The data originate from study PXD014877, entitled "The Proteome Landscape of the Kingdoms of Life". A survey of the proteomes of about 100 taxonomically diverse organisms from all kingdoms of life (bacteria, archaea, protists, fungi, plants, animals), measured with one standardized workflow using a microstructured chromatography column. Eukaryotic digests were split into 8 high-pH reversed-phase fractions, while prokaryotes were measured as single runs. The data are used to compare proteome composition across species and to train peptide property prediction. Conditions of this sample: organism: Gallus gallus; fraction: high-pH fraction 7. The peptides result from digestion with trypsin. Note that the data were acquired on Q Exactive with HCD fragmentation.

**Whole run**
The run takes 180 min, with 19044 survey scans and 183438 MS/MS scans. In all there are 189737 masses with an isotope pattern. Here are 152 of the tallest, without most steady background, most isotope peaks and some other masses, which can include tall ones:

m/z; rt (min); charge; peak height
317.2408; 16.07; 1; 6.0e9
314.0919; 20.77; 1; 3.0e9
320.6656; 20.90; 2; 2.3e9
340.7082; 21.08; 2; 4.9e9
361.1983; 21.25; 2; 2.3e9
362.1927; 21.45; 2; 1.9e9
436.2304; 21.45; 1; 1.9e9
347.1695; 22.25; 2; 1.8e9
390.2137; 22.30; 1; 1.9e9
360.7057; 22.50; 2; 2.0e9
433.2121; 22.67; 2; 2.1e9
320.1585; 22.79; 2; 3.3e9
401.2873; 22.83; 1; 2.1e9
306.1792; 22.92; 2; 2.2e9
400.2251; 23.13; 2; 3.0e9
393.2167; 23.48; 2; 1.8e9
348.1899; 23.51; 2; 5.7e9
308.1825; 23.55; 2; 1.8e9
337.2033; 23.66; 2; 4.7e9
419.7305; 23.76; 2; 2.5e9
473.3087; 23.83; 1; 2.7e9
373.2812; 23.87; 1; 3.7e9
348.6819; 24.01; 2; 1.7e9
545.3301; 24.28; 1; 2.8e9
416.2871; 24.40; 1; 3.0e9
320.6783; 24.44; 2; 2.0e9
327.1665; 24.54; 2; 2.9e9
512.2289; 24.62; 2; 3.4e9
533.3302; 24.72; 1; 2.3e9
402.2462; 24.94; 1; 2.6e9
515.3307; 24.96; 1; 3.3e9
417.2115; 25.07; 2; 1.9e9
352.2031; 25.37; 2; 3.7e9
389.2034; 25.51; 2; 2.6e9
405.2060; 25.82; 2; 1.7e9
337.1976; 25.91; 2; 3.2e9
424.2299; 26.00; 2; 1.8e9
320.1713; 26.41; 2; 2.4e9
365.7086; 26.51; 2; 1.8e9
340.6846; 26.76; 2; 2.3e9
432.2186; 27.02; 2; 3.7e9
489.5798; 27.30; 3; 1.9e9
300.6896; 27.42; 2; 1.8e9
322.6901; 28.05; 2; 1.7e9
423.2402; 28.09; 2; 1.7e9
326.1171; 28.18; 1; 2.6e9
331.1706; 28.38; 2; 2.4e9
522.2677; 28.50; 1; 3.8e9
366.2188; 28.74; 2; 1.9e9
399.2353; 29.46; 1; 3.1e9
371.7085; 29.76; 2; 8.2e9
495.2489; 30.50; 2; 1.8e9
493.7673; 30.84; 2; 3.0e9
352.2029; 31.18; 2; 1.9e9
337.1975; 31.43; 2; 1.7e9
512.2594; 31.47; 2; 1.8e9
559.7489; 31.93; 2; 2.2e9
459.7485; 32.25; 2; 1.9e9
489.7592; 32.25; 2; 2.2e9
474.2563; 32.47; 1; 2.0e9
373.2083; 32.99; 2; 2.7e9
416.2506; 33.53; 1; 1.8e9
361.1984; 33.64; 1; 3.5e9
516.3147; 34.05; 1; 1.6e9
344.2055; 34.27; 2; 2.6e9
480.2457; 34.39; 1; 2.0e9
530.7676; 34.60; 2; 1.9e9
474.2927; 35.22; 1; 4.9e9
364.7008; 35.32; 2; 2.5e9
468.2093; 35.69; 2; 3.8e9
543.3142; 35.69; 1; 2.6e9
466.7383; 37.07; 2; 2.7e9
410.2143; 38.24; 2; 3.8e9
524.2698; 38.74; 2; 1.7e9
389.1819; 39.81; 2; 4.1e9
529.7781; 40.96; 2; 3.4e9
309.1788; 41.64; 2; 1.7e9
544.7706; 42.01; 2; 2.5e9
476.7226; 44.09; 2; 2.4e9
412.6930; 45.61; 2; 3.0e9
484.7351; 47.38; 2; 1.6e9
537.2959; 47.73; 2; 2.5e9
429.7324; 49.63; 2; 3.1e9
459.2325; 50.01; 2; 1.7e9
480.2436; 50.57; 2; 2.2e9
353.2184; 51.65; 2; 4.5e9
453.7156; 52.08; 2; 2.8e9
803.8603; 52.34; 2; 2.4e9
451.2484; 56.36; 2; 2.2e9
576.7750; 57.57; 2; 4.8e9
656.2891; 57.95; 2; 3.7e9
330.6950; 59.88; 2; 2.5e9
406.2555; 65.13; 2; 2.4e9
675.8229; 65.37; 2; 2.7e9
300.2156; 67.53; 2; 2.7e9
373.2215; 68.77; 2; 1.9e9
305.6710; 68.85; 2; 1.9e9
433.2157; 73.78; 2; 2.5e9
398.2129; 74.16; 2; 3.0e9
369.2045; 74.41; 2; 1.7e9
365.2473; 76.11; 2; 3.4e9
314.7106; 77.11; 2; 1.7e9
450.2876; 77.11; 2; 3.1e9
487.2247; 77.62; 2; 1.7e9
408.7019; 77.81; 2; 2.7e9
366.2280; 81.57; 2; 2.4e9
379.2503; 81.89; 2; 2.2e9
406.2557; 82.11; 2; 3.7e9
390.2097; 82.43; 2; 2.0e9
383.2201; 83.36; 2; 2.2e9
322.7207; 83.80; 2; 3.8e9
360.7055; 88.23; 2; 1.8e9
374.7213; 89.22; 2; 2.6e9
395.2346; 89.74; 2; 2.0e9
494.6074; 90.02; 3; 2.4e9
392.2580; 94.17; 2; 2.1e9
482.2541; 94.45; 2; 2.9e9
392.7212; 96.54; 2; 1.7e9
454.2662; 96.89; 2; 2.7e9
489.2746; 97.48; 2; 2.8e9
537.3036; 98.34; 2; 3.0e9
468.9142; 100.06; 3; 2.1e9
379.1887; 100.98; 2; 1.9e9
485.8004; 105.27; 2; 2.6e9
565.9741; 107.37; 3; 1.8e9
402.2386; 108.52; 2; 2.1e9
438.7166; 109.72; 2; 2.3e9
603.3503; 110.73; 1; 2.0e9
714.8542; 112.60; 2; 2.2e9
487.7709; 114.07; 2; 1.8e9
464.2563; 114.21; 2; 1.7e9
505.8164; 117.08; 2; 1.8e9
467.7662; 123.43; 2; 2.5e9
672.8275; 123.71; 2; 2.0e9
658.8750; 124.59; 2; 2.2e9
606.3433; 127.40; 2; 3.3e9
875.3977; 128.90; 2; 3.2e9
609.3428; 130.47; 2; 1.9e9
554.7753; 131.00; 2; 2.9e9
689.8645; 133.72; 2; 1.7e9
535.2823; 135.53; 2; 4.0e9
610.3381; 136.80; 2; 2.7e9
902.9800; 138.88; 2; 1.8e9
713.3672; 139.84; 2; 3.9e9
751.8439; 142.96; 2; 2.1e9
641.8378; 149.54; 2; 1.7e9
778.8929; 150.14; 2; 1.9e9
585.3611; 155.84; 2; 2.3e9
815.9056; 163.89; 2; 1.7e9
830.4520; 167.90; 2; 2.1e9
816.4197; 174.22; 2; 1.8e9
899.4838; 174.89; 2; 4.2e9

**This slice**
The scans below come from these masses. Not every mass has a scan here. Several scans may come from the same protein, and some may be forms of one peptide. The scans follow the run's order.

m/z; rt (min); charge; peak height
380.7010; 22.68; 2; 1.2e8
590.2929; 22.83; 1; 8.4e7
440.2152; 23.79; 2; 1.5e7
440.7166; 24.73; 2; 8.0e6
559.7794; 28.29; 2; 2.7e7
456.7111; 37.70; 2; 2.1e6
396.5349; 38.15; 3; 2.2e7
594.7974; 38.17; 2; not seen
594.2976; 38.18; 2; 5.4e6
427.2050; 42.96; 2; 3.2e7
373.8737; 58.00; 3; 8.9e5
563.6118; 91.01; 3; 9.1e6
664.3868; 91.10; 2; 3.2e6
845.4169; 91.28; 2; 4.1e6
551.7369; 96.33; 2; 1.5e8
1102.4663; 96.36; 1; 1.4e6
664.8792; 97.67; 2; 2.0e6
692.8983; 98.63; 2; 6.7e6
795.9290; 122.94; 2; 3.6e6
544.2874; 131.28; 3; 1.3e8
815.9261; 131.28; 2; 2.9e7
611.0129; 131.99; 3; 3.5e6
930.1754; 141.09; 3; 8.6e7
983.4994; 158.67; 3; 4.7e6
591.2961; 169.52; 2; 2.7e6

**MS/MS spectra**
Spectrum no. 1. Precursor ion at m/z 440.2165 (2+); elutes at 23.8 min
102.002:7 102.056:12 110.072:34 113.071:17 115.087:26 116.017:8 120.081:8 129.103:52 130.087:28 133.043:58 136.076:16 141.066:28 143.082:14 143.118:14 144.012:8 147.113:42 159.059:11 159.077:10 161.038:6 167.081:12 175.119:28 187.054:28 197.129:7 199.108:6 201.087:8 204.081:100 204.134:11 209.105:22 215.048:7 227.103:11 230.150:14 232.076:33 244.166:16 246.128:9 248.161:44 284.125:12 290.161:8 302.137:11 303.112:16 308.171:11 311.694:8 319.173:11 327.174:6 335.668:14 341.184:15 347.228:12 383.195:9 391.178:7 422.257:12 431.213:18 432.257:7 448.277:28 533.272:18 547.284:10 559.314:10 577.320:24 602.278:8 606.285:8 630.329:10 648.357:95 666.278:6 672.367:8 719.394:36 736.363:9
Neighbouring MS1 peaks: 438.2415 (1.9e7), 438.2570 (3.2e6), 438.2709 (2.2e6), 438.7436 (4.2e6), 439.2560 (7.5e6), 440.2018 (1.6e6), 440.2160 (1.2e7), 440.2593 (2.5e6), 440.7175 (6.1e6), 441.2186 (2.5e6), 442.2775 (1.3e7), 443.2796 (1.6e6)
Putative IDs:
1. C(+57.02)AAETVTK 99%
Protein: 10 kDa heat shock protein, mitochondrial (HSPE1, A0A8V0YR61)
What each peak is:
102.002 7 ?
102.056 12 Imm-E
110.072 34 ?
113.071 17 ?
115.087 26 internal AA-28
116.017 8 ?
120.081 8 ?
129.103 52 y1-18
130.087 28 y1-17
133.043 58 a1
136.076 16 ?
141.066 28 ?
143.082 14 internal AA
143.118 14 ?
144.012 8 ?
147.113 42 y1
159.059 11 ?
159.077 10 ?
161.038 6 ?
167.081 12 ?
175.119 28 ?
187.054 28 ?
197.129 7 ?
199.108 6 ?
201.087 8 internal AE
204.081 100 a2
204.134 11 ?
209.105 22 ?
215.048 7 ?
227.103 11 ?
230.150 14 y2-18
232.076 33 b2
244.166 16 ?
246.128 9 ?
248.161 44 y2
284.125 12 internal AET-18
290.161 8 ?
302.137 11 internal AET
303.112 16 b3
308.171 11 ?
311.694 8 ?
319.173 11 ?
327.174 6 ?
335.668 14 ?
341.184 15 ?
347.228 12 y3
383.195 9 ?
391.178 7 ?
422.257 12 ?
431.213 18 prec-18^2
432.257 7 ?
448.277 28 y4
533.272 18 ?
547.284 10 ?
559.314 10 y5-18
577.320 24 y5
602.278 8 ?
606.285 8 ?
630.329 10 ?
648.357 95 y6
666.278 6 ?
672.367 8 ?
719.394 36 y7
736.363 9 ?

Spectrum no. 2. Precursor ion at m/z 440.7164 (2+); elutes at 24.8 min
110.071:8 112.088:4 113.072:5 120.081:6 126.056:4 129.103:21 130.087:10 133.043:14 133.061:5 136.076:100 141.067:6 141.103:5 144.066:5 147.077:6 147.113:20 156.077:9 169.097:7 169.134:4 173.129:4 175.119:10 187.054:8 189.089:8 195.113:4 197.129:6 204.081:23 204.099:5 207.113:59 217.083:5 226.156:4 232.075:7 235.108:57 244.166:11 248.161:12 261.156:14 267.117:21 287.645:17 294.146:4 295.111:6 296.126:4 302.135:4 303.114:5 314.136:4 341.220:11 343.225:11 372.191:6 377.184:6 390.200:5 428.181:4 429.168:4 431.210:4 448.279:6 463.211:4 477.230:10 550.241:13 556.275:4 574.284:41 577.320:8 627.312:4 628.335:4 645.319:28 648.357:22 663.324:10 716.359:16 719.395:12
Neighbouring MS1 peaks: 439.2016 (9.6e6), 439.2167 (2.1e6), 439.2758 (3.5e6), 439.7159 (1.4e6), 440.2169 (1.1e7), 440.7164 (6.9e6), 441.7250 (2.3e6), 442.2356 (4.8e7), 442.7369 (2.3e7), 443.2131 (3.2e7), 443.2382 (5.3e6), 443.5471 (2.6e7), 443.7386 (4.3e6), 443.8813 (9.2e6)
Putative IDs:
1. C(+57.02)AAETVTK as its M+1 isotope 95%
Protein: 10 kDa heat shock protein, mitochondrial (HSPE1, A0A8V0YR61)
What each peak is:
110.071 8 ?
112.088 4 ?
113.072 5 ?
120.081 6 ?
126.056 4 ?
129.103 21 y1-18
130.087 10 y1-17
133.043 14 a1
133.061 5 ?
136.076 100 ?
141.067 6 ?
141.103 5 ?
144.066 5 ?
147.077 6 ?
147.113 20 y1
156.077 9 ?
169.097 7 ?
169.134 4 ?
173.129 4 ?
175.119 10 ?
187.054 8 ?
189.089 8 ?
195.113 4 ?
197.129 6 ?
204.081 23 a2
204.099 5 ?
207.113 59 ?
217.083 5 ?
226.156 4 ?
232.075 7 b2
235.108 57 ?
244.166 11 ?
248.161 12 y2
261.156 14 ?
267.117 21 ?
287.645 17 ?
294.146 4 ?
295.111 6 ?
296.126 4 ?
302.135 4 ?
303.114 5 b3
314.136 4 ?
341.220 11 ?
343.225 11 ?
372.191 6 ?
377.184 6 ?
390.200 5 ?
428.181 4 ?
429.168 4 ?
431.210 4 prec-18^2
448.279 6 y4
463.211 4 ?
477.230 10 ?
550.241 13 ?
556.275 4 ?
574.284 41 ?
577.320 8 y5
627.312 4 ?
628.335 4 ?
645.319 28 ?
648.357 22 y6
663.324 10 ?
716.359 16 ?
719.395 12 y7
Probably co-isolated: YAAPSENK, 2+, precursor 440.21. Ions: b2 at 235.108, y2 at 261.156, y3 at 390.200, y4 at 477.230, y5 at 574.284, y6 at 645.319, y7 at 716.359

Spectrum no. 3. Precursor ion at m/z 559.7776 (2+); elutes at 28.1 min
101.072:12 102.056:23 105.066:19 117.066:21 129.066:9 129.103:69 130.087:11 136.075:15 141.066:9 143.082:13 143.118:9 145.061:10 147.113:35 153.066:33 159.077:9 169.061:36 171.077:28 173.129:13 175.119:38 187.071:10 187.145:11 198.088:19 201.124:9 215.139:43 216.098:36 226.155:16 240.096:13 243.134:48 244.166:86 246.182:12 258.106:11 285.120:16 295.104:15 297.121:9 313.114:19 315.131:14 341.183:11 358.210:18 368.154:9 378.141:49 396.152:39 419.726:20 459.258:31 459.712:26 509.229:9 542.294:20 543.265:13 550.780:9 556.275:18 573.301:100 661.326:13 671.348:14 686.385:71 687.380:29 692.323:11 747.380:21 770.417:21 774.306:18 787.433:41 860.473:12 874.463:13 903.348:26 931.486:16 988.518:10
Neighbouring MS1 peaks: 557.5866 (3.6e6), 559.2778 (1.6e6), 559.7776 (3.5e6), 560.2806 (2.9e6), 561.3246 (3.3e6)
Putative IDs:
1. EGGSTLNTNPK as its M+1 isotope 99%
Protein: NADH:ubiquinone oxidoreductase subunit V3 (NDUFV3, A0A3Q3ARC5)
What each peak is:
101.072 12 ?
102.056 23 a1
105.066 19 ?
117.066 21 internal GS-28
129.066 9 ?
129.103 69 y1-18
130.087 11 y1-17
136.075 15 ?
141.066 9 ?
143.082 13 ?
143.118 9 ?
145.061 10 internal GS
147.113 35 y1
153.066 33 ?
159.077 9 a2
169.061 36 b2-18
171.077 28 ?
173.129 13 ?
175.119 38 ?
187.071 10 b2
187.145 11 internal TL-28
198.088 19 ?
201.124 9 ?
215.139 43 internal TL
216.098 36 a3
226.155 16 y2-18
240.096 13 ?
243.134 48 ?
244.166 86 y2
246.182 12 ?
258.106 11 ?
285.120 16 ?
295.104 15 ?
297.121 9 ?
313.114 19 b4-18
315.131 14 ?
341.183 11 y3-17
358.210 18 y3
368.154 9 ?
378.141 49 ?
396.152 39 ?
419.726 20 ?
459.258 31 y4
459.712 26 ?
509.229 9 ?
542.294 20 ?
543.265 13 ?
550.780 9 ?
556.275 18 y5-17
573.301 100 y5
661.326 13 ?
671.348 14 ?
686.385 71 y6
687.380 29 ?
692.323 11 ?
747.380 21 ?
770.417 21 ?
774.306 18 ?
787.433 41 y7
860.473 12 ?
874.463 13 y8
903.348 26 ?
931.486 16 y9
988.518 10 ?

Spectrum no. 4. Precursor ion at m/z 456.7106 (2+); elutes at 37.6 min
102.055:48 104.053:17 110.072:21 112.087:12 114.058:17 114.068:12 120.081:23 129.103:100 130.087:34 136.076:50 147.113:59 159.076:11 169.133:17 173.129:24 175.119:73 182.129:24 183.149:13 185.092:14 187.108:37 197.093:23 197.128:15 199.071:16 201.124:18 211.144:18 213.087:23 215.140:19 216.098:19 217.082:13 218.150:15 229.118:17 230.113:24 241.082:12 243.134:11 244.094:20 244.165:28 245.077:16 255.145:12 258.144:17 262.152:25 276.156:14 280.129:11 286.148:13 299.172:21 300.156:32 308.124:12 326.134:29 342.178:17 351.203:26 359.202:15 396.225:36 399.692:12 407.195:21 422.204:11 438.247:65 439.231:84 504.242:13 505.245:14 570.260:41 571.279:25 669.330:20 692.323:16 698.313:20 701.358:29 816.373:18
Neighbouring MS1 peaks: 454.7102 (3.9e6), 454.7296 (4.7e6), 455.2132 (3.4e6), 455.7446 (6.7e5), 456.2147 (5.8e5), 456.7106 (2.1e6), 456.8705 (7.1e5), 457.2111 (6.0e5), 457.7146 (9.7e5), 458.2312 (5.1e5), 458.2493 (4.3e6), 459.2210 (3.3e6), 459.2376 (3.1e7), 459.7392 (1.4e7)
Putative IDs:
1. NEVYMEK 95%
Protein: Assembly factor for spindle microtubules (ASPM, A0A8V0Y0G6)
What each peak is:
102.055 48 Imm-E
104.053 17 Imm-M
110.072 21 ?
112.087 12 ?
114.058 17 ?
114.068 12 ?
120.081 23 ?
129.103 100 y1-18
130.087 34 y1-17
136.076 50 Imm-Y
147.113 59 y1
159.076 11 ?
169.133 17 ?
173.129 24 ?
175.119 73 ?
182.129 24 ?
183.149 13 ?
185.092 14 ?
187.108 37 ?
197.093 23 ?
197.128 15 ?
199.071 16 ?
201.124 18 ?
211.144 18 ?
213.087 23 ?
215.140 19 ?
216.098 19 a2
217.082 13 ?
218.150 15 ?
229.118 17 ?
230.113 24 ?
241.082 12 ?
243.134 11 ?
244.094 20 b2
244.165 28 ?
245.077 16 ?
255.145 12 ?
258.144 17 y2-18
262.152 25 ?
276.156 14 y2
280.129 11 ?
286.148 13 ?
299.172 21 ?
300.156 32 ?
308.124 12 ?
326.134 29 b3-17
342.178 17 ?
351.203 26 ?
359.202 15 ?
396.225 36 ?
399.692 12 y6^2
407.195 21 y3
422.204 11 ?
438.247 65 ?
439.231 84 ?
504.242 13 ?
505.245 14 ?
570.260 41 y4
571.279 25 ?
669.330 20 y5
692.323 16 ?
698.313 20 ?
701.358 29 ?
816.373 18 ?

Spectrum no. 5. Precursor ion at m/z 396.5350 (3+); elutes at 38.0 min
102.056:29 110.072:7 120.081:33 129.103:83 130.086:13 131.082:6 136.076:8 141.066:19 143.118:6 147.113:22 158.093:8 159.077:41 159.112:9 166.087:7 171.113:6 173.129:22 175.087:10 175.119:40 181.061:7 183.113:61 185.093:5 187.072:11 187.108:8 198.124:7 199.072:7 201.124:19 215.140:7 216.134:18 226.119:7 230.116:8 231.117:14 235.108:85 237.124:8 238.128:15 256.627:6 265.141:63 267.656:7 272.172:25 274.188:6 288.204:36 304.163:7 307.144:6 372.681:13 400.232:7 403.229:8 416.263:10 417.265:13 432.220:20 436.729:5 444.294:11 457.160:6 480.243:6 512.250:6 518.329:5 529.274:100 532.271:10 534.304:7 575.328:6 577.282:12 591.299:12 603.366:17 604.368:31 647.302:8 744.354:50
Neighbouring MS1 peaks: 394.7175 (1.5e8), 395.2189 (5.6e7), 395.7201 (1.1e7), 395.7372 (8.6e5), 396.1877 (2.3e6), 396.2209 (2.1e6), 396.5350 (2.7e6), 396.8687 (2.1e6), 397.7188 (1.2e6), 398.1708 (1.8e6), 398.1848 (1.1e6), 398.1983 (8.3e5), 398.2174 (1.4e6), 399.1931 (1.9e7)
Putative IDs:
1. EVSKPDEDLR 99%
Protein: NADH:ubiquinone oxidoreductase subunit V3 (NDUFV3, A0A3Q3ARC5)
What each peak is:
102.056 29 a1
110.072 7 ?
120.081 33 ?
129.103 83 ?
130.086 13 ?
131.082 6 ?
136.076 8 ?
141.066 19 ?
143.118 6 ?
147.113 22 ?
158.093 8 y1-17
159.077 41 ?
159.112 9 ?
166.087 7 ?
171.113 6 ?
173.129 22 ?
175.087 10 ?
175.119 40 y1
181.061 7 ?
183.113 61 ?
185.093 5 ?
187.072 11 ?
187.108 8 ?
198.124 7 ?
199.072 7 ?
201.124 19 a2
215.140 7 ?
216.134 18 ?
226.119 7 ?
230.116 8 ?
231.117 14 ?
235.108 85 ?
237.124 8 ?
238.128 15 ?
256.627 6 ?
265.141 63 ?
267.656 7 ?
272.172 25 ?
274.188 6 ?
288.204 36 y2
304.163 7 ?
307.144 6 ?
372.681 13 y6^2
400.232 7 ?
403.229 8 y3
416.263 10 ?
417.265 13 ?
432.220 20 ?
436.729 5 y7^2
444.294 11 ?
457.160 6 ?
480.243 6 y8^2
512.250 6 ?
518.329 5 ?
529.274 100 ?
532.271 10 y4
534.304 7 ?
575.328 6 ?
577.282 12 ?
591.299 12 ?
603.366 17 ?
604.368 31 ?
647.302 8 y5
744.354 50 y6

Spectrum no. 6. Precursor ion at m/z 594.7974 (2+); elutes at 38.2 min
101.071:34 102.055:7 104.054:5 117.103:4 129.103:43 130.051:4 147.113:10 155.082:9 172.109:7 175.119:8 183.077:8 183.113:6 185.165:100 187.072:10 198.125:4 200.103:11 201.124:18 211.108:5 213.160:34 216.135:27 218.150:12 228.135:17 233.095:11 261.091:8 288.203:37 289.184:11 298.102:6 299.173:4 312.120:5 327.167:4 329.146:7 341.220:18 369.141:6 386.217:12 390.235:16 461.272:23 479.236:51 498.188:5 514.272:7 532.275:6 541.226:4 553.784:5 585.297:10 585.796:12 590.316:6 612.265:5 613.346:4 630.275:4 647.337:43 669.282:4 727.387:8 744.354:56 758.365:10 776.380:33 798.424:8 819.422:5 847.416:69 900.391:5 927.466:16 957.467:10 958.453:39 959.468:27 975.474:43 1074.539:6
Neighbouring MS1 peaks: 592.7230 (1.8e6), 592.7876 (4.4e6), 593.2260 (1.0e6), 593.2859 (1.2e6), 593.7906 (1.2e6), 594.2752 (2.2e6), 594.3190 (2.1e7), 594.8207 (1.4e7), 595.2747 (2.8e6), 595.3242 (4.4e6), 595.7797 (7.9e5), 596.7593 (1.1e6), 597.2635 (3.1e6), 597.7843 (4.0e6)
Putative IDs:
1. EVSKPDEDLR as its M+1 isotope 98%
Protein: NADH:ubiquinone oxidoreductase subunit V3 (NDUFV3, A0A3Q3ARC5)
What each peak is:
101.071 34 ?
102.055 7 a1
104.054 5 ?
117.103 4 ?
129.103 43 ?
130.051 4 ?
147.113 10 ?
155.082 9 ?
172.109 7 ?
175.119 8 y1
183.077 8 ?
183.113 6 ?
185.165 100 ?
187.072 10 ?
198.125 4 ?
200.103 11 ?
201.124 18 a2
211.108 5 b2-18
213.160 34 ?
216.135 27 ?
218.150 12 ?
228.135 17 ?
233.095 11 ?
261.091 8 ?
288.203 37 y2
289.184 11 ?
298.102 6 ?
299.173 4 ?
312.120 5 ?
327.167 4 ?
329.146 7 ?
341.220 18 ?
369.141 6 ?
386.217 12 ?
390.235 16 ?
461.272 23 ?
479.236 51 ?
498.188 5 ?
514.272 7 ?
532.275 6 y4
541.226 4 ?
553.784 5 ?
585.297 10 prec-18^2
585.796 12 prec-18^2+i
590.316 6 ?
612.265 5 ?
613.346 4 ?
630.275 4 y5-17
647.337 43 ?
669.282 4 ?
727.387 8 ?
744.354 56 y6
758.365 10 ?
776.380 33 ?
798.424 8 ?
819.422 5 ?
847.416 69 ?
900.391 5 b8
927.466 16 ?
957.467 10 ?
958.453 39 ?
959.468 27 y8
975.474 43 ?
1074.539 6 ?

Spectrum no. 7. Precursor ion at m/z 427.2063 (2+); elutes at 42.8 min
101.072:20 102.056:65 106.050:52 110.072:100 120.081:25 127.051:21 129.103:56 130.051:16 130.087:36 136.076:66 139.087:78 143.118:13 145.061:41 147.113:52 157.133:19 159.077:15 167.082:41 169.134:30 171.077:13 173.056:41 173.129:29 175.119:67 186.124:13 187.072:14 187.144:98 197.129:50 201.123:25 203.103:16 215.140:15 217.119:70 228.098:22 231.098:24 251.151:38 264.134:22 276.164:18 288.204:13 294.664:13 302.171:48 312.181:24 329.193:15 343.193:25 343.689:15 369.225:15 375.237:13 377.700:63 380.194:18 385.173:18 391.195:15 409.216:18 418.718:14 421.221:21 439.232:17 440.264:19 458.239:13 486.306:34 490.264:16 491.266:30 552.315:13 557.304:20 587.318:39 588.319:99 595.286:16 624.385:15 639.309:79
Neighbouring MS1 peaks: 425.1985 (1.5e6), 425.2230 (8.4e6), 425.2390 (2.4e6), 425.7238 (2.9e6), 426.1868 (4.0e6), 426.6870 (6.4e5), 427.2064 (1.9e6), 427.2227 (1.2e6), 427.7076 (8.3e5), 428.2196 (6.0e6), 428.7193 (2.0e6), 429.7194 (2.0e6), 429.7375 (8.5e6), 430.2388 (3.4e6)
Putative IDs:
1. DGEIHPVS 80%
2. another sequence or form 20%
Protein: 10 kDa heat shock protein, mitochondrial (HSPE1, A0A8V0YR61), if the peptide is right
What each peak is:
101.072 20 ?
102.056 65 Imm-E
106.050 52 y1
110.072 100 Imm-H
120.081 25 ?
127.051 21 ?
129.103 56 ?
130.051 16 ?
130.087 36 ?
136.076 66 ?
139.087 78 ?
143.118 13 ?
145.061 41 a2
147.113 52 ?
157.133 19 ?
159.077 15 ?
167.082 41 ?
169.134 30 ?
171.077 13 ?
173.056 41 b2
173.129 29 ?
175.119 67 ?
186.124 13 ?
187.072 14 ?
187.144 98 ?
197.129 50 ?
201.123 25 ?
203.103 16 ?
215.140 15 ?
217.119 70 ?
228.098 22 ?
231.098 24 ?
251.151 38 ?
264.134 22 ?
276.164 18 ?
288.204 13 ?
294.664 13 ?
302.171 48 y3
312.181 24 ?
329.193 15 ?
343.193 25 ?
343.689 15 ?
369.225 15 ?
375.237 13 ?
377.700 63 ?
380.194 18 ?
385.173 18 ?
391.195 15 ?
409.216 18 ?
418.718 14 ?
421.221 21 y4-18
439.232 17 y4
440.264 19 ?
458.239 13 ?
486.306 34 ?
490.264 16 ?
491.266 30 ?
552.315 13 y5
557.304 20 ?
587.318 39 ?
588.319 99 ?
595.286 16 ?
624.385 15 ?
639.309 79 ?

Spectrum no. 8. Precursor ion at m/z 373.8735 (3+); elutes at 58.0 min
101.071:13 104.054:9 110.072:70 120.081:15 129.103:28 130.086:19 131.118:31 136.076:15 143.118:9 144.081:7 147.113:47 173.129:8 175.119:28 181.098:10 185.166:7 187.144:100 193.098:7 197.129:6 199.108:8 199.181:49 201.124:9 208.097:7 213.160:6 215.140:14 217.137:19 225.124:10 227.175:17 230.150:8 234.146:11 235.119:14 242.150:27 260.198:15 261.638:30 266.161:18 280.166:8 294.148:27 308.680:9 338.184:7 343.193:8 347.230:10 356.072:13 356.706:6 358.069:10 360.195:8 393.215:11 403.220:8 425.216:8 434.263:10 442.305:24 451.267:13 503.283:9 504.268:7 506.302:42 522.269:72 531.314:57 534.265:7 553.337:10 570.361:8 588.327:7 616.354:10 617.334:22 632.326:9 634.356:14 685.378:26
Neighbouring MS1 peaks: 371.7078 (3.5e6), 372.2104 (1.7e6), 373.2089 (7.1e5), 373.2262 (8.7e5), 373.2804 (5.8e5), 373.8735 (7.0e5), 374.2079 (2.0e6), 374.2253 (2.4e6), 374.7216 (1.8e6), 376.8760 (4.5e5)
Putative IDs:
1. HPTVPHLYR 99%
Protein: Assembly factor for spindle microtubules (ASPM, A0A8V0Y0G6)
What each peak is:
101.071 13 ?
104.054 9 ?
110.072 70 Imm-H
120.081 15 ?
129.103 28 ?
130.086 19 ?
131.118 31 ?
136.076 15 Imm-Y
143.118 9 ?
144.081 7 ?
147.113 47 ?
173.129 8 ?
175.119 28 y1
181.098 10 ?
185.166 7 ?
187.144 100 ?
193.098 7 ?
197.129 6 ?
199.108 8 ?
199.181 49 ?
201.124 9 ?
208.097 7 ?
213.160 6 ?
215.140 14 ?
217.137 19 ?
225.124 10 ?
227.175 17 ?
230.150 8 ?
234.146 11 ?
235.119 14 b2
242.150 27 ?
260.198 15 ?
261.638 30 ?
266.161 18 ?
280.166 8 ?
294.148 27 ?
308.680 9 ?
338.184 7 y2
343.193 8 y5^2
347.230 10 ?
356.072 13 ?
356.706 6 ?
358.069 10 ?
360.195 8 ?
393.215 11 ?
403.220 8 ?
425.216 8 ?
434.263 10 ?
442.305 24 ?
451.267 13 y3
503.283 9 ?
504.268 7 ?
506.302 42 ?
522.269 72 ?
531.314 57 ?
534.265 7 ?
553.337 10 ?
570.361 8 ?
588.327 7 y4
616.354 10 ?
617.334 22 ?
632.326 9 ?
634.356 14 ?
685.378 26 y5

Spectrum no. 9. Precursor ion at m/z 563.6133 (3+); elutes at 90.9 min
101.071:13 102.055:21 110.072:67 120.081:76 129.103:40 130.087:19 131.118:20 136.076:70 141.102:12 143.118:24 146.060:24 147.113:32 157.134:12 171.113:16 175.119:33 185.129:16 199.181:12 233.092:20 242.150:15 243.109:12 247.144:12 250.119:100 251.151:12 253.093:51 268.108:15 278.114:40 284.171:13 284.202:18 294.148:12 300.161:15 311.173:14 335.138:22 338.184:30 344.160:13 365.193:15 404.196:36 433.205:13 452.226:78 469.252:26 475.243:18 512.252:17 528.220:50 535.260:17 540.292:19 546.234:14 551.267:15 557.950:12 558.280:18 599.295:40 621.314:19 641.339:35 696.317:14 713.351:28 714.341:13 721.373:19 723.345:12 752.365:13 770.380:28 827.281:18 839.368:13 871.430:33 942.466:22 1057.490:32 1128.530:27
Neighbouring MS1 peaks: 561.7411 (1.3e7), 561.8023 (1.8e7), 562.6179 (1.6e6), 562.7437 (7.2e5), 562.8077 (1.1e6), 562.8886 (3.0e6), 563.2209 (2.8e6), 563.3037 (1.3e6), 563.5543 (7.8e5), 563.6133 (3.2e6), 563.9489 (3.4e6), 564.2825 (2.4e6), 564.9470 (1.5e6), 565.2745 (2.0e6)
Putative IDs:
1. NYGILADATETAGQHK 99%
Protein: Apoptosis inhibitor 5 (API5, Q5ZMW3)
What each peak is:
101.071 13 Imm-Q
102.055 21 Imm-E
110.072 67 Imm-H
120.081 76 ?
129.103 40 y1-18
130.087 19 y1-17
131.118 20 ?
136.076 70 Imm-Y
141.102 12 ?
143.118 24 internal GI-28
146.060 24 ?
147.113 32 y1
157.134 12 internal LA-28
171.113 16 internal GI
175.119 33 ?
185.129 16 internal LA
199.181 12 ?
233.092 20 ?
242.150 15 ?
243.109 12 ?
247.144 12 ?
250.119 100 a2
251.151 12 ?
253.093 51 ?
268.108 15 ?
278.114 40 b2
284.171 13 y2
284.202 18 ?
294.148 12 ?
300.161 15 ?
311.173 14 ?
335.138 22 b3
338.184 30 ?
344.160 13 ?
365.193 15 ?
404.196 36 ?
433.205 13 ?
452.226 78 y4-17
469.252 26 y4
475.243 18 ?
512.252 17 ?
528.220 50 ?
535.260 17 ?
540.292 19 y5
546.234 14 ?
551.267 15 ?
557.950 12 ?
558.280 18 ?
599.295 40 ?
621.314 19 y12^2
641.339 35 y6
696.317 14 ?
713.351 28 ?
714.341 13 ?
721.373 19 ?
723.345 12 ?
752.365 13 y7-18
770.380 28 y7
827.281 18 ?
839.368 13 ?
871.430 33 y8
942.466 22 y9
1057.490 32 y10
1128.530 27 y11

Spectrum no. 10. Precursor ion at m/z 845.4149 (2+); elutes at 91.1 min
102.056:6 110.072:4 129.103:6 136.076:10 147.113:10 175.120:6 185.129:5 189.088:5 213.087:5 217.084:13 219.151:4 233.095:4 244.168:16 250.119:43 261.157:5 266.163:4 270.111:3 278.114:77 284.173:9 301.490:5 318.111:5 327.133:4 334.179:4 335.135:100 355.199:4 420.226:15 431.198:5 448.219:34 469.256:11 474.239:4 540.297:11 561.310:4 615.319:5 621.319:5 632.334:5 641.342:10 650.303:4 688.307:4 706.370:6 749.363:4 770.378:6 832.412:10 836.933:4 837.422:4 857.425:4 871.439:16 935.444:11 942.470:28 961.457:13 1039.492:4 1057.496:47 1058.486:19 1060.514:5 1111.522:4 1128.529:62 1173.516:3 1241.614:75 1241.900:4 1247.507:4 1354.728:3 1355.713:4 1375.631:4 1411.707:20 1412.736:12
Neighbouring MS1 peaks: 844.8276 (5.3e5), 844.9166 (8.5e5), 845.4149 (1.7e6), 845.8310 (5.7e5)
Putative IDs:
1. NYGILADATETAGQHK as its M+1 isotope 99%
Protein: Apoptosis inhibitor 5 (API5, Q5ZMW3)
What each peak is:
102.056 6 Imm-E
110.072 4 Imm-H
129.103 6 y1-18
136.076 10 Imm-Y
147.113 10 y1
175.120 6 ?
185.129 5 internal LA
189.088 5 ?
213.087 5 ?
217.084 13 ?
219.151 4 ?
233.095 4 ?
244.168 16 ?
250.119 43 a2
261.157 5 ?
266.163 4 y2-18
270.111 3 ?
278.114 77 b2
284.173 9 y2
301.490 5 ?
318.111 5 b3-17
327.133 4 ?
334.179 4 internal YGI
335.135 100 b3
355.199 4 ?
420.226 15 a4
431.198 5 b4-17
448.219 34 b4
469.256 11 y4
474.239 4 ?
540.297 11 y5
561.310 4 b5
615.319 5 b6-17
621.319 5 y12^2
632.334 5 b6
641.342 10 y6
650.303 4 ?
688.307 4 ?
706.370 6 y14^2
749.363 4 ?
770.378 6 y7
832.412 10 ?
836.933 4 ?
837.422 4 ?
857.425 4 ?
871.439 16 y8
935.444 11 ?
942.470 28 y9
961.457 13 ?
1039.492 4 y10-18
1057.496 47 y10
1058.486 19 ?
1060.514 5 ?
1111.522 4 y11-17
1128.529 62 y11
1173.516 3 ?
1241.614 75 y12
1241.900 4 ?
1247.507 4 ?
1354.728 3 ?
1355.713 4 ?
1375.631 4 ?
1411.707 20 y14
1412.736 12 ?

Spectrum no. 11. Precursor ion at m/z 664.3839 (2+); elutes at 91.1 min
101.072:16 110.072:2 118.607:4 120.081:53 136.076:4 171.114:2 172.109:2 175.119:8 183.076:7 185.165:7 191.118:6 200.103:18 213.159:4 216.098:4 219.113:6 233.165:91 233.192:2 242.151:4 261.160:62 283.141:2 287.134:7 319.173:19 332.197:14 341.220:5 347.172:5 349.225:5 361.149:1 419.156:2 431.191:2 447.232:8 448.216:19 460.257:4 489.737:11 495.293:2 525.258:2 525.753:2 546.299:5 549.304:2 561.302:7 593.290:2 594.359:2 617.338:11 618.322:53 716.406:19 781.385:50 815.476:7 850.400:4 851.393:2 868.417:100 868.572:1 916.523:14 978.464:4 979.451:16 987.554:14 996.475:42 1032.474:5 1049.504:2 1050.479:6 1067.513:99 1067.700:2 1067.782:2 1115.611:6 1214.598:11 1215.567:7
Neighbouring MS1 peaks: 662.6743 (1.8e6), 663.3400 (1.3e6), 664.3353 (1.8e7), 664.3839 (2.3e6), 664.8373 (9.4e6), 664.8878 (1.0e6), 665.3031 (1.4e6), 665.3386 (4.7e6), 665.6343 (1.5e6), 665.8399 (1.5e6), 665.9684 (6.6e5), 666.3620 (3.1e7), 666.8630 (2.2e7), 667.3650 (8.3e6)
Putative IDs:
1. VLQATVVAVGSGAR 90%
Protein: 10 kDa heat shock protein, mitochondrial (HSPE1, A0A8V0YR61)
What each peak is:
101.072 16 Imm-Q
110.072 2 ?
118.607 4 ?
120.081 53 ?
136.076 4 ?
171.114 2 ?
172.109 2 ?
175.119 8 y1
183.076 7 ?
185.165 7 a2
191.118 6 ?
200.103 18 ?
213.159 4 b2
216.098 4 ?
219.113 6 ?
233.165 91 ?
233.192 2 ?
242.151 4 ?
261.160 62 ?
283.141 2 ?
287.134 7 ?
319.173 19 ?
332.197 14 ?
341.220 5 b3
347.172 5 ?
349.225 5 ?
361.149 1 ?
419.156 2 ?
431.191 2 ?
447.232 8 y5
448.216 19 ?
460.257 4 ?
489.737 11 ?
495.293 2 b5-18
525.258 2 ?
525.753 2 ?
546.299 5 y6
549.304 2 y12-18^2
561.302 7 ?
593.290 2 ?
594.359 2 b6-18
617.338 11 y7
618.322 53 ?
716.406 19 y8
781.385 50 ?
815.476 7 y9
850.400 4 ?
851.393 2 ?
868.417 100 ?
868.572 1 ?
916.523 14 y10
978.464 4 ?
979.451 16 ?
987.554 14 y11
996.475 42 ?
1032.474 5 ?
1049.504 2 ?
1050.479 6 ?
1067.513 99 ?
1067.700 2 ?
1067.782 2 ?
1115.611 6 y12
1214.598 11 ?
1215.567 7 ?

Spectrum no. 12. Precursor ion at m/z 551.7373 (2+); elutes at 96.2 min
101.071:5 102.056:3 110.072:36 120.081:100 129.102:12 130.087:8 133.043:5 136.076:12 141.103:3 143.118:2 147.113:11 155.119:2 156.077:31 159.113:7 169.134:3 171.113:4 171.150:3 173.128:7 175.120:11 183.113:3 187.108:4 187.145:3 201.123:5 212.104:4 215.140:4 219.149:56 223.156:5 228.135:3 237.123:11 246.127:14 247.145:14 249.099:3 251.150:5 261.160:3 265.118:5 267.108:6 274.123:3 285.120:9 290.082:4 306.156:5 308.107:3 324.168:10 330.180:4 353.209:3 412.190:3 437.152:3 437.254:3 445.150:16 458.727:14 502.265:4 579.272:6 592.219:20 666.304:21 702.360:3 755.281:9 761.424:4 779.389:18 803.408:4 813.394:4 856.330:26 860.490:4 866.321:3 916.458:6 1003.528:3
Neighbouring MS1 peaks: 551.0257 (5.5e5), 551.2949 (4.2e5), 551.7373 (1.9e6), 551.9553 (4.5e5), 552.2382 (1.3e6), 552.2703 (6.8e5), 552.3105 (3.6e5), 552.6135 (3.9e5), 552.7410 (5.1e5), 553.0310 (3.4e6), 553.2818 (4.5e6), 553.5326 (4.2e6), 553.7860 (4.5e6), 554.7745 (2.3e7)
Putative IDs:
1. FVTYFC(+57.02)EH 99%
Protein: Apoptosis inhibitor 5 (API5, Q5ZMW3)
What each peak is:
101.071 5 ?
102.056 3 Imm-E
110.072 36 Imm-H
120.081 100 Imm-F
129.102 12 ?
130.087 8 ?
133.043 5 Imm-C(cam)
136.076 12 Imm-Y
141.103 3 ?
143.118 2 ?
147.113 11 ?
155.119 2 ?
156.077 31 y1
159.113 7 ?
169.134 3 ?
171.113 4 ?
171.150 3 ?
173.128 7 internal VT-28
175.120 11 ?
183.113 3 internal VT-18
187.108 4 ?
187.145 3 ?
201.123 5 internal VT
212.104 4 ?
215.140 4 ?
219.149 56 a2
223.156 5 ?
228.135 3 ?
237.123 11 internal TY-28
246.127 14 ?
247.145 14 b2
249.099 3 ?
251.150 5 ?
261.160 3 ?
265.118 5 internal TY
267.108 6 y2-18
274.123 3 ?
285.120 9 y2
290.082 4 internal C(+57.02)E
306.156 5 ?
308.107 3 internal FC(+57.02)
324.168 10 ?
330.180 4 b3-18
353.209 3 ?
412.190 3 internal TYF
437.152 3 internal FC(+57.02)E
437.254 3 ?
445.150 16 y3
458.727 14 ?
502.265 4 ?
579.272 6 ?
592.219 20 y4
666.304 21 ?
702.360 3 ?
755.281 9 y5
761.424 4 ?
779.389 18 ?
803.408 4 ?
813.394 4 ?
856.330 26 y6
860.490 4 ?
866.321 3 ?
916.458 6 ?
1003.528 3 ?

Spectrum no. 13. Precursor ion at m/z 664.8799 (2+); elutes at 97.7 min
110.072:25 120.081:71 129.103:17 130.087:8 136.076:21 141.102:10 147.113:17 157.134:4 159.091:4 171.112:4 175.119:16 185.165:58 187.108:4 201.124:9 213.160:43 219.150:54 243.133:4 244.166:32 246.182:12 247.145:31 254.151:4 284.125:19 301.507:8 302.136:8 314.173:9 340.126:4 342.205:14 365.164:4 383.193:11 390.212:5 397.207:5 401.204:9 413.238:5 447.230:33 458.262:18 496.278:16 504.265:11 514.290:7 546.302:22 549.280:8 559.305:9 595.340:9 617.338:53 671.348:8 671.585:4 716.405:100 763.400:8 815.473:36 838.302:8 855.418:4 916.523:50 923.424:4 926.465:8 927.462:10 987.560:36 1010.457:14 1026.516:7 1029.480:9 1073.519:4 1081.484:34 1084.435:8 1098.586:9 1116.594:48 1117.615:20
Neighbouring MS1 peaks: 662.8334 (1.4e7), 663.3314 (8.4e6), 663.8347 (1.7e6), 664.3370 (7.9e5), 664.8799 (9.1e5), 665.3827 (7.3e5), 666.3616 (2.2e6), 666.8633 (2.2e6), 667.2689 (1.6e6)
Relative to scan 11, this peptide measures about 0.99 Da heavier. The peaks in common include scan 11's y1, y5, y6, y7, y8, y9, y10 and y11. Shifted by that mass: scan 11's b3 to 342.205, y12 to 1116.594.
Putative IDs:
1. VLQ(+0.98)ATVVAVGSGAR 99%
Protein: 10 kDa heat shock protein, mitochondrial (HSPE1, A0A8V0YR61)
What each peak is:
110.072 25 ?
120.081 71 ?
129.103 17 ?
130.087 8 ?
136.076 21 ?
141.102 10 ?
147.113 17 ?
157.134 4 ?
159.091 4 ?
171.112 4 internal VA
175.119 16 y1
185.165 58 a2
187.108 4 ?
201.124 9 internal TV
213.160 43 b2
219.150 54 ?
243.133 4 internal LQ(+0.98)
244.166 32 ?
246.182 12 ?
247.145 31 ?
254.151 4 ?
284.125 19 internal Q(+0.98)AT-18
301.507 8 ?
302.136 8 internal Q(+0.98)AT
314.173 9 internal LQ(+0.98)A
340.126 4 ?
342.205 14 b3
365.164 4 ?
383.193 11 ?
390.212 5 y4
397.207 5 ?
401.204 9 internal Q(+0.98)ATV
413.238 5 b4
447.230 33 y5
458.262 18 ?
496.278 16 b5-18
504.265 11 ?
514.290 7 b5
546.302 22 y6
549.280 8 ?
559.305 9 ?
595.340 9 b6-18
617.338 53 y7
671.348 8 ?
671.585 4 ?
716.405 100 y8
763.400 8 ?
815.473 36 y9
838.302 8 ?
855.418 4 ?
916.523 50 y10
923.424 4 ?
926.465 8 ?
927.462 10 ?
987.560 36 y11
1010.457 14 ?
1026.516 7 ?
1029.480 9 ?
1073.519 4 ?
1081.484 34 ?
1084.435 8 ?
1098.586 9 y12-18
1116.594 48 y12
1117.615 20 ?

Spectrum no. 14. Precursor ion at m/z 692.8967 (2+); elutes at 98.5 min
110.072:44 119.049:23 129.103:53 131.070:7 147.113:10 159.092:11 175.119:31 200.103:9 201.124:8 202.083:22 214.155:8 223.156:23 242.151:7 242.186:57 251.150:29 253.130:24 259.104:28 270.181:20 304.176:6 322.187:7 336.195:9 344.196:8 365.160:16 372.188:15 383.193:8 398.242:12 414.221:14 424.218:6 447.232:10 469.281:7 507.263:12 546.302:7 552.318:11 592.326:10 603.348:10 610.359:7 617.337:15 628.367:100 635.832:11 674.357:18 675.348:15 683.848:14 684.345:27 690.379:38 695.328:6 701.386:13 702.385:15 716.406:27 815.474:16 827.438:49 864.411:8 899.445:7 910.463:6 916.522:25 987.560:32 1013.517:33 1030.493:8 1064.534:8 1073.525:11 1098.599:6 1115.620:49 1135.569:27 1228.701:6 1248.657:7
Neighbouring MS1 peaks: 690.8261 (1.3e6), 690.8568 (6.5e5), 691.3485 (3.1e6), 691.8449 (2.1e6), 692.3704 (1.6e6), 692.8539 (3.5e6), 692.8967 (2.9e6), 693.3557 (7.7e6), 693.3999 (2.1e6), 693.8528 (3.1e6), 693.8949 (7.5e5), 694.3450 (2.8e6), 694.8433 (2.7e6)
Compared with scan 11, this peptide measures about 57.03 Da heavier. Shared peaks include that scan's y5, y6, y7, y8, y9, y10, y11 and y12. Moved by the same mass: that scan's b2 to 270.181, b3 to 398.242.
Putative IDs:
1. (+57.02)-VLQATVVAVGSGAR 80%
2. another sequence or form 20%
Protein: 10 kDa heat shock protein, mitochondrial (HSPE1, A0A8V0YR61), if the peptide is right
What each peak is:
110.072 44 ?
119.049 23 ?
129.103 53 a1
131.070 7 ?
147.113 10 ?
159.092 11 ?
175.119 31 y1
200.103 9 ?
201.124 8 ?
202.083 22 internal GSG
214.155 8 ?
223.156 23 ?
242.151 7 ?
242.186 57 a2
251.150 29 ?
253.130 24 ?
259.104 28 ?
270.181 20 b2
304.176 6 ?
322.187 7 ?
336.195 9 ?
344.196 8 ?
365.160 16 ?
372.188 15 ?
383.193 8 ?
398.242 12 b3
414.221 14 ?
424.218 6 ?
447.232 10 y5
469.281 7 b4
507.263 12 ?
546.302 7 y6
552.318 11 b5-18
592.326 10 ?
603.348 10 ?
610.359 7 ?
617.337 15 y7
628.367 100 ?
635.832 11 ?
674.357 18 ?
675.348 15 ?
683.848 14 ?
684.345 27 ?
690.379 38 ?
695.328 6 ?
701.386 13 ?
702.385 15 ?
716.406 27 y8
815.474 16 y9
827.438 49 ?
864.411 8 ?
899.445 7 ?
910.463 6 ?
916.522 25 y10
987.560 32 y11
1013.517 33 ?
1030.493 8 ?
1064.534 8 ?
1073.525 11 ?
1098.599 6 y12-17
1115.620 49 y12
1135.569 27 ?
1228.701 6 y13
1248.657 7 ?

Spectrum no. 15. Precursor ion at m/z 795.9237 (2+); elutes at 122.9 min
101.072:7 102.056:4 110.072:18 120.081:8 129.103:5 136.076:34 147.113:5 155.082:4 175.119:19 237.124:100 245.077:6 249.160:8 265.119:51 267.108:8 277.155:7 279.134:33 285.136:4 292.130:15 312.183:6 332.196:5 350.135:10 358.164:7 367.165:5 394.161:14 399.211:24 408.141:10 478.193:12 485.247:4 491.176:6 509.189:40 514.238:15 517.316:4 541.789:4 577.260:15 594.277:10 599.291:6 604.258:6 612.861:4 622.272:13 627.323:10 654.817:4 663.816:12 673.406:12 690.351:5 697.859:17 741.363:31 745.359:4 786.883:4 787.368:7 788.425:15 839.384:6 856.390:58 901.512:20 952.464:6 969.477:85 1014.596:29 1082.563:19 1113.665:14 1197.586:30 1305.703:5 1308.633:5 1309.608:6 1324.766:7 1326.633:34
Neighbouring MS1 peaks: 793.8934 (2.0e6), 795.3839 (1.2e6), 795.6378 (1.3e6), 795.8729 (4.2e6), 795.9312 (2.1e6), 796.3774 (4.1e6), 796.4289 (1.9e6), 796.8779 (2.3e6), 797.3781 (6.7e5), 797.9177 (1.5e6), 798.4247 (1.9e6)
Putative IDs:
1. DAYQVILDGVK(+57.02)GGAK 75%
2. another sequence or form 25%
Protein: Apoptosis inhibitor 5 (API5, Q5ZMW3), if the peptide is right
What each peak is:
101.072 7 Imm-Q
102.056 4 ?
110.072 18 ?
120.081 8 ?
129.103 5 y1-18
136.076 34 Imm-Y
147.113 5 y1
155.082 4 ?
175.119 19 ?
237.124 100 ?
245.077 6 ?
249.160 8 ?
265.119 51 ?
267.108 8 ?
277.155 7 ?
279.134 33 ?
285.136 4 ?
292.130 15 ?
312.183 6 ?
332.196 5 y4
350.135 10 b3
358.164 7 ?
367.165 5 ?
394.161 14 ?
399.211 24 ?
408.141 10 ?
478.193 12 b4
485.247 4 ?
491.176 6 ?
509.189 40 ?
514.238 15 ?
517.316 4 y5
541.789 4 ?
577.260 15 b5
594.277 10 ?
599.291 6 ?
604.258 6 ?
612.861 4 y12-17^2
622.272 13 ?
627.323 10 ?
654.817 4 ?
663.816 12 ?
673.406 12 y7
690.351 5 b6
697.859 17 ?
741.363 31 ?
745.359 4 ?
786.883 4 ?
787.368 7 ?
788.425 15 y8
839.384 6 ?
856.390 58 ?
901.512 20 y9
952.464 6 ?
969.477 85 ?
1014.596 29 y10
1082.563 19 ?
1113.665 14 y11
1197.586 30 ?
1305.703 5 ?
1308.633 5 ?
1309.608 6 ?
1324.766 7 ?
1326.633 34 ?

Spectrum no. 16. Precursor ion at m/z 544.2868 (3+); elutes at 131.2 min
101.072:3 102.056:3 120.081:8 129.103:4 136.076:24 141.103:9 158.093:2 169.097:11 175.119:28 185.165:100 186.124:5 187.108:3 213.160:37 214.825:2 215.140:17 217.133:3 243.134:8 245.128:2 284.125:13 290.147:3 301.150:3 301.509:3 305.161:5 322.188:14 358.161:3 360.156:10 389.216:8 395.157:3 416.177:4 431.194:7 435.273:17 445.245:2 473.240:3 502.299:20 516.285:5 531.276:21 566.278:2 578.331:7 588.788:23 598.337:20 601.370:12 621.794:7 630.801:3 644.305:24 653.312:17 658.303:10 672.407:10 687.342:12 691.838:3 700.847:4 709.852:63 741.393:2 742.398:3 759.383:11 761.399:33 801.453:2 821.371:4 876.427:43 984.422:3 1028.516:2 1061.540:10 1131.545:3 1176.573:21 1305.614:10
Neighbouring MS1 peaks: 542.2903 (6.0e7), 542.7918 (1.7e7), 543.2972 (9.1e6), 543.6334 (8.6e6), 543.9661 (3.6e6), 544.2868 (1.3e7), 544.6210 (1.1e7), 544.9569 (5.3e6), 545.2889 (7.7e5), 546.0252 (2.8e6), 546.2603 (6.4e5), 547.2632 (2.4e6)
Putative IDs:
1. IVLEDK(+57.02)DYYLFR 90%
Protein: 10 kDa heat shock protein, mitochondrial (HSPE1, A0A8V0YR61)
What each peak is:
101.072 3 ?
102.056 3 Imm-E
120.081 8 Imm-F
129.103 4 ?
136.076 24 Imm-Y
141.103 9 ?
158.093 2 y1-17
169.097 11 ?
175.119 28 y1
185.165 100 a2
186.124 5 ?
187.108 3 ?
213.160 37 b2
214.825 2 ?
215.140 17 internal LE-28
217.133 3 ?
243.134 8 internal LE
245.128 2 ?
284.125 13 ?
290.147 3 ?
301.150 3 internal DK(+57.02)
301.509 3 ?
305.161 5 y2-17
322.188 14 y2
358.161 3 internal LED
360.156 10 ?
389.216 8 ?
395.157 3 ?
416.177 4 internal DK(+57.02)D
431.194 7 ?
435.273 17 y3
445.245 2 ?
473.240 3 ?
502.299 20 ?
516.285 5 ?
531.276 21 y7^2
566.278 2 ?
578.331 7 ?
588.788 23 y8^2
598.337 20 y4
601.370 12 ?
621.794 7 ?
630.801 3 ?
644.305 24 y9-18^2
653.312 17 y9^2
658.303 10 ?
672.407 10 ?
687.342 12 ?
691.838 3 ?
700.847 4 y10-18^2
709.852 63 y10^2
741.393 2 ?
742.398 3 ?
759.383 11 y11^2
761.399 33 y5
801.453 2 ?
821.371 4 ?
876.427 43 y6
984.422 3 ?
1028.516 2 ?
1061.540 10 y7
1131.545 3 ?
1176.573 21 y8
1305.614 10 y9

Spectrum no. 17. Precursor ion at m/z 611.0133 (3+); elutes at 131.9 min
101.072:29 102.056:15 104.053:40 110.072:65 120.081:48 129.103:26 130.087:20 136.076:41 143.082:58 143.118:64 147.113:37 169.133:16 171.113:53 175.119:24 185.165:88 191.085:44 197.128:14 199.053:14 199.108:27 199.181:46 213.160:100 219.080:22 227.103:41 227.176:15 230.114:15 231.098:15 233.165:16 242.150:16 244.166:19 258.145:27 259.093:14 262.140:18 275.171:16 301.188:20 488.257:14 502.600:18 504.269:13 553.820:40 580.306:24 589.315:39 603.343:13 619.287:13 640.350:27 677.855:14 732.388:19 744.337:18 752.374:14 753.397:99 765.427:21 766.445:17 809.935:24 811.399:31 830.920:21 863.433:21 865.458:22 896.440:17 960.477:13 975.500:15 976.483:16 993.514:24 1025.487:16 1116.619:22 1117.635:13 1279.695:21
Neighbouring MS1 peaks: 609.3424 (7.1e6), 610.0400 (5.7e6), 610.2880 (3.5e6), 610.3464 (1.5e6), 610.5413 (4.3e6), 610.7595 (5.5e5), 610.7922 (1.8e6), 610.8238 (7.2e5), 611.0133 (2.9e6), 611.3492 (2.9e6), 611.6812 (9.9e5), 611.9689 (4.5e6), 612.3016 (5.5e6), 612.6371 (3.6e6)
Putative IDs:
1. VLLPEYGGTK(+57.02)IVLEDK 70%
2. another sequence or form 30%
Protein: 10 kDa heat shock protein, mitochondrial (HSPE1, A0A8V0YR61), if the peptide is right
What each peak is:
101.072 29 ?
102.056 15 Imm-E
104.053 40 ?
110.072 65 ?
120.081 48 ?
129.103 26 y1-18
130.087 20 y1-17
136.076 41 Imm-Y
143.082 58 ?
143.118 64 ?
147.113 37 y1
169.133 16 ?
171.113 53 ?
175.119 24 ?
185.165 88 a2
191.085 44 ?
197.128 14 ?
199.053 14 ?
199.108 27 ?
199.181 46 ?
213.160 100 b2
219.080 22 ?
227.103 41 ?
227.176 15 ?
230.114 15 ?
231.098 15 ?
233.165 16 ?
242.150 16 ?
244.166 19 ?
258.145 27 ?
259.093 14 ?
262.140 18 y2
275.171 16 ?
301.188 20 ?
488.257 14 ?
502.600 18 y13^3
504.269 13 y4
553.820 40 ?
580.306 24 ?
589.315 39 ?
603.343 13 y5
619.287 13 ?
640.350 27 y11^2
677.855 14 ?
732.388 19 ?
744.337 18 ?
752.374 14 ?
753.397 99 y13^2
765.427 21 ?
766.445 17 ?
809.935 24 y14^2
811.399 31 ?
830.920 21 ?
863.433 21 ?
865.458 22 ?
896.440 17 ?
960.477 13 ?
975.500 15 ?
976.483 16 ?
993.514 24 ?
1025.487 16 ?
1116.619 22 y10
1117.635 13 ?
1279.695 21 y11

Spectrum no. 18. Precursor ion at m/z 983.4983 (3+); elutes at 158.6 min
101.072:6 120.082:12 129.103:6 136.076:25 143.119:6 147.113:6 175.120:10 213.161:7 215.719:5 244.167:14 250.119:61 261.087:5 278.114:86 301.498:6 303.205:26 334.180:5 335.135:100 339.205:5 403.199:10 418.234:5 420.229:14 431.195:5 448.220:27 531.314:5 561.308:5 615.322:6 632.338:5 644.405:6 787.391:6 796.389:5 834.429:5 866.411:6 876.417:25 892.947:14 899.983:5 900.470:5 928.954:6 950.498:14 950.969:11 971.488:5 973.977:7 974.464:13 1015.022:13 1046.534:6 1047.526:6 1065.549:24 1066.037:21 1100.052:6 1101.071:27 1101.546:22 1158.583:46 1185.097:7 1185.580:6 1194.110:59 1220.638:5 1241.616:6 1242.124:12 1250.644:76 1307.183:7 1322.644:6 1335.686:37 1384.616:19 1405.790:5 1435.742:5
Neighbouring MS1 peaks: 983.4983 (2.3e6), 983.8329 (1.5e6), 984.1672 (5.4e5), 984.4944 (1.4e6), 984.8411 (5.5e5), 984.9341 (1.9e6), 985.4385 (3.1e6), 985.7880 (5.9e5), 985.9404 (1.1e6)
Putative IDs:
1. NYGILADATETAGQHK(+58.01)DAYQVILDGVK 35%
2. another sequence or form 65%
Protein: Apoptosis inhibitor 5 (API5, Q5ZMW3), if the peptide is right
What each peak is:
101.072 6 Imm-Q
120.082 12 ?
129.103 6 y1-18
136.076 25 Imm-Y
143.119 6 ?
147.113 6 y1
175.120 10 ?
213.161 7 internal VI
215.719 5 ?
244.167 14 ?
250.119 61 a2
261.087 5 b2-17
278.114 86 b2
301.498 6 ?
303.205 26 y3
334.180 5 internal YGI
335.135 100 b3
339.205 5 ?
403.199 10 ?
418.234 5 y4
420.229 14 ?
431.195 5 b4-17
448.220 27 b4
531.314 5 y5
561.308 5 b5
615.322 6 b6-17
632.338 5 b6
644.405 6 y6
787.391 6 ?
796.389 5 ?
834.429 5 ?
866.411 6 ?
876.417 25 ?
892.947 14 ?
899.983 5 ?
900.470 5 y16^2
928.954 6 ?
950.498 14 ?
950.969 11 ?
971.488 5 ?
973.977 7 ?
974.464 13 ?
1015.022 13 ?
1046.534 6 ?
1047.526 6 ?
1065.549 24 ?
1066.037 21 y19^2
1100.052 6 ?
1101.071 27 ?
1101.546 22 y20^2
1158.583 46 ?
1185.097 7 ?
1185.580 6 y22-18^2
1194.110 59 ?
1220.638 5 y11
1241.616 6 ?
1242.124 12 y23-18^2
1250.644 76 ?
1307.183 7 ?
1322.644 6 ?
1335.686 37 ?
1384.616 19 ?
1405.790 5 ?
1435.742 5 ?

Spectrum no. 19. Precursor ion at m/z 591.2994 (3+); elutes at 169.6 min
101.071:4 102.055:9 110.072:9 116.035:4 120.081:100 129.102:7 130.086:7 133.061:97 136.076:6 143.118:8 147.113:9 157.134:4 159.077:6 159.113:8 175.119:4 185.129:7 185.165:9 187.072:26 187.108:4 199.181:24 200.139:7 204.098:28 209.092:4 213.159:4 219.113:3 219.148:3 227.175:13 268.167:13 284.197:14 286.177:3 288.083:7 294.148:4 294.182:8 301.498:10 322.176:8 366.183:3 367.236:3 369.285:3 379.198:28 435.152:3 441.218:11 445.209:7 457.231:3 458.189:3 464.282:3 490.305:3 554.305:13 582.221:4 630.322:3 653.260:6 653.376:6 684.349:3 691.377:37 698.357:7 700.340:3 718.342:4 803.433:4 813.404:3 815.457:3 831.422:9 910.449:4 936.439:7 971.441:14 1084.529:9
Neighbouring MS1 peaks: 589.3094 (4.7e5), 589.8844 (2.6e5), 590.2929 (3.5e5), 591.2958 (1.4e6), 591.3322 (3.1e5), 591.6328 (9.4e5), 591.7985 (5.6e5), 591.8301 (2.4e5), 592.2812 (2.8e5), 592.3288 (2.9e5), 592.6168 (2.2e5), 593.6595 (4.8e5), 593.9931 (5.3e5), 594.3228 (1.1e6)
Putative IDs:
1. VLEDVTGEEFVLFM(+15.99)K 95%
Protein: Apoptosis inhibitor 5 (API5, Q5ZMW3)
What each peak is:
101.071 4 ?
102.055 9 Imm-E
110.072 9 ?
116.035 4 ?
120.081 100 Imm-F
129.102 7 y1-18
130.086 7 y1-17
133.061 97 ?
136.076 6 ?
143.118 8 ?
147.113 9 y1
157.134 4 ?
159.077 6 ?
159.113 8 ?
175.119 4 ?
185.129 7 ?
185.165 9 a2
187.072 26 ?
187.108 4 ?
199.181 24 ?
200.139 7 ?
204.098 28 ?
209.092 4 ?
213.159 4 b2
219.113 3 ?
219.148 3 ?
227.175 13 ?
268.167 13 ?
284.197 14 ?
286.177 3 ?
288.083 7 ?
294.148 4 y2
294.182 8 ?
301.498 10 ?
322.176 8 ?
366.183 3 ?
367.236 3 ?
369.285 3 ?
379.198 28 ?
435.152 3 ?
441.218 11 y3
445.209 7 ?
457.231 3 b4
458.189 3 ?
464.282 3 ?
490.305 3 y4-64
554.305 13 y4
582.221 4 ?
630.322 3 ?
653.260 6 ?
653.376 6 y5
684.349 3 ?
691.377 37 ?
698.357 7 ?
700.340 3 ?
718.342 4 ?
803.433 4 ?
813.404 3 ?
815.457 3 ?
831.422 9 ?
910.449 4 ?
936.439 7 ?
971.441 14 ?
1084.529 9 ?

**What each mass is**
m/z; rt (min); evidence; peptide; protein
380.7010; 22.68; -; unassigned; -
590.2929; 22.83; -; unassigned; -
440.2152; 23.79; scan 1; C(+57.02)AAETVTK; HSPE1
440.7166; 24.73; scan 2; C(+57.02)AAETVTK as its M+1 isotope; HSPE1
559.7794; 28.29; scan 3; EGGSTLNTNPK as its M+1 isotope; NDUFV3
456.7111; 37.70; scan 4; NEVYMEK; ASPM
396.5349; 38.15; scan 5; EVSKPDEDLR; NDUFV3
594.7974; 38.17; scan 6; EVSKPDEDLR as its M+1 isotope; NDUFV3
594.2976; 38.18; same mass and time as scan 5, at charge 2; EVSKPDEDLR; NDUFV3
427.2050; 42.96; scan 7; DGEIHPVS (uncertain); HSPE1, if the peptide is right
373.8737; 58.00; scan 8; HPTVPHLYR; ASPM
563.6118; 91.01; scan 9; NYGILADATETAGQHK; API5
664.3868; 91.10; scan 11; VLQATVVAVGSGAR; HSPE1
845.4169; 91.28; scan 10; NYGILADATETAGQHK as its M+1 isotope; API5
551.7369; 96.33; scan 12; FVTYFC(+57.02)EH; API5
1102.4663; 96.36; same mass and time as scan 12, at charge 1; FVTYFC(+57.02)EH; API5
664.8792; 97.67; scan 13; VLQ(+0.98)ATVVAVGSGAR; HSPE1
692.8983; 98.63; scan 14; (+57.02)-VLQATVVAVGSGAR (uncertain); HSPE1, if the peptide is right
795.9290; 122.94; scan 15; DAYQVILDGVK(+57.02)GGAK (uncertain); API5, if the peptide is right
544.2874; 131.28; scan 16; IVLEDK(+57.02)DYYLFR; HSPE1
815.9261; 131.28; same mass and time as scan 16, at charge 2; IVLEDK(+57.02)DYYLFR; HSPE1
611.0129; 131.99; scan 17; VLLPEYGGTK(+57.02)IVLEDK (uncertain); HSPE1, if the peptide is right
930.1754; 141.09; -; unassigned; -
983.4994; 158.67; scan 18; NYGILADATETAGQHK(+58.01)DAYQVILDGVK (only a guess); API5, if the peptide is right
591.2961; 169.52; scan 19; VLEDVTGEEFVLFM(+15.99)K; API5

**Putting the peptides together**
- Scans 1, 2, 11, 13 and 16: 3 peptides of 10 kDa heat shock protein, mitochondrial (HSPE1, A0A8V0YR61). These scans cover residues 165-172, 185-198 and 225-236 of its 246 residues. Scans 7, 14 and 17 may belong here too.
- Scans 3, 5 and 6: 2 peptides of NADH:ubiquinone oxidoreductase subunit V3 (NDUFV3, A0A3Q3ARC5). These scans cover residues 13-33 of its 356 residues.
- Scans 4 and 8: 2 peptides of Assembly factor for spindle microtubules (ASPM, A0A8V0Y0G6). These scans cover residues 544-550 and 825-833 of its 3397 residues.
- Scans 9, 10, 12 and 19: 3 peptides of Apoptosis inhibitor 5 (API5, Q5ZMW3). These scans cover residues 10-25, 182-196 and 258-265 of its 523 residues. Scans 15 and 18 may belong here too.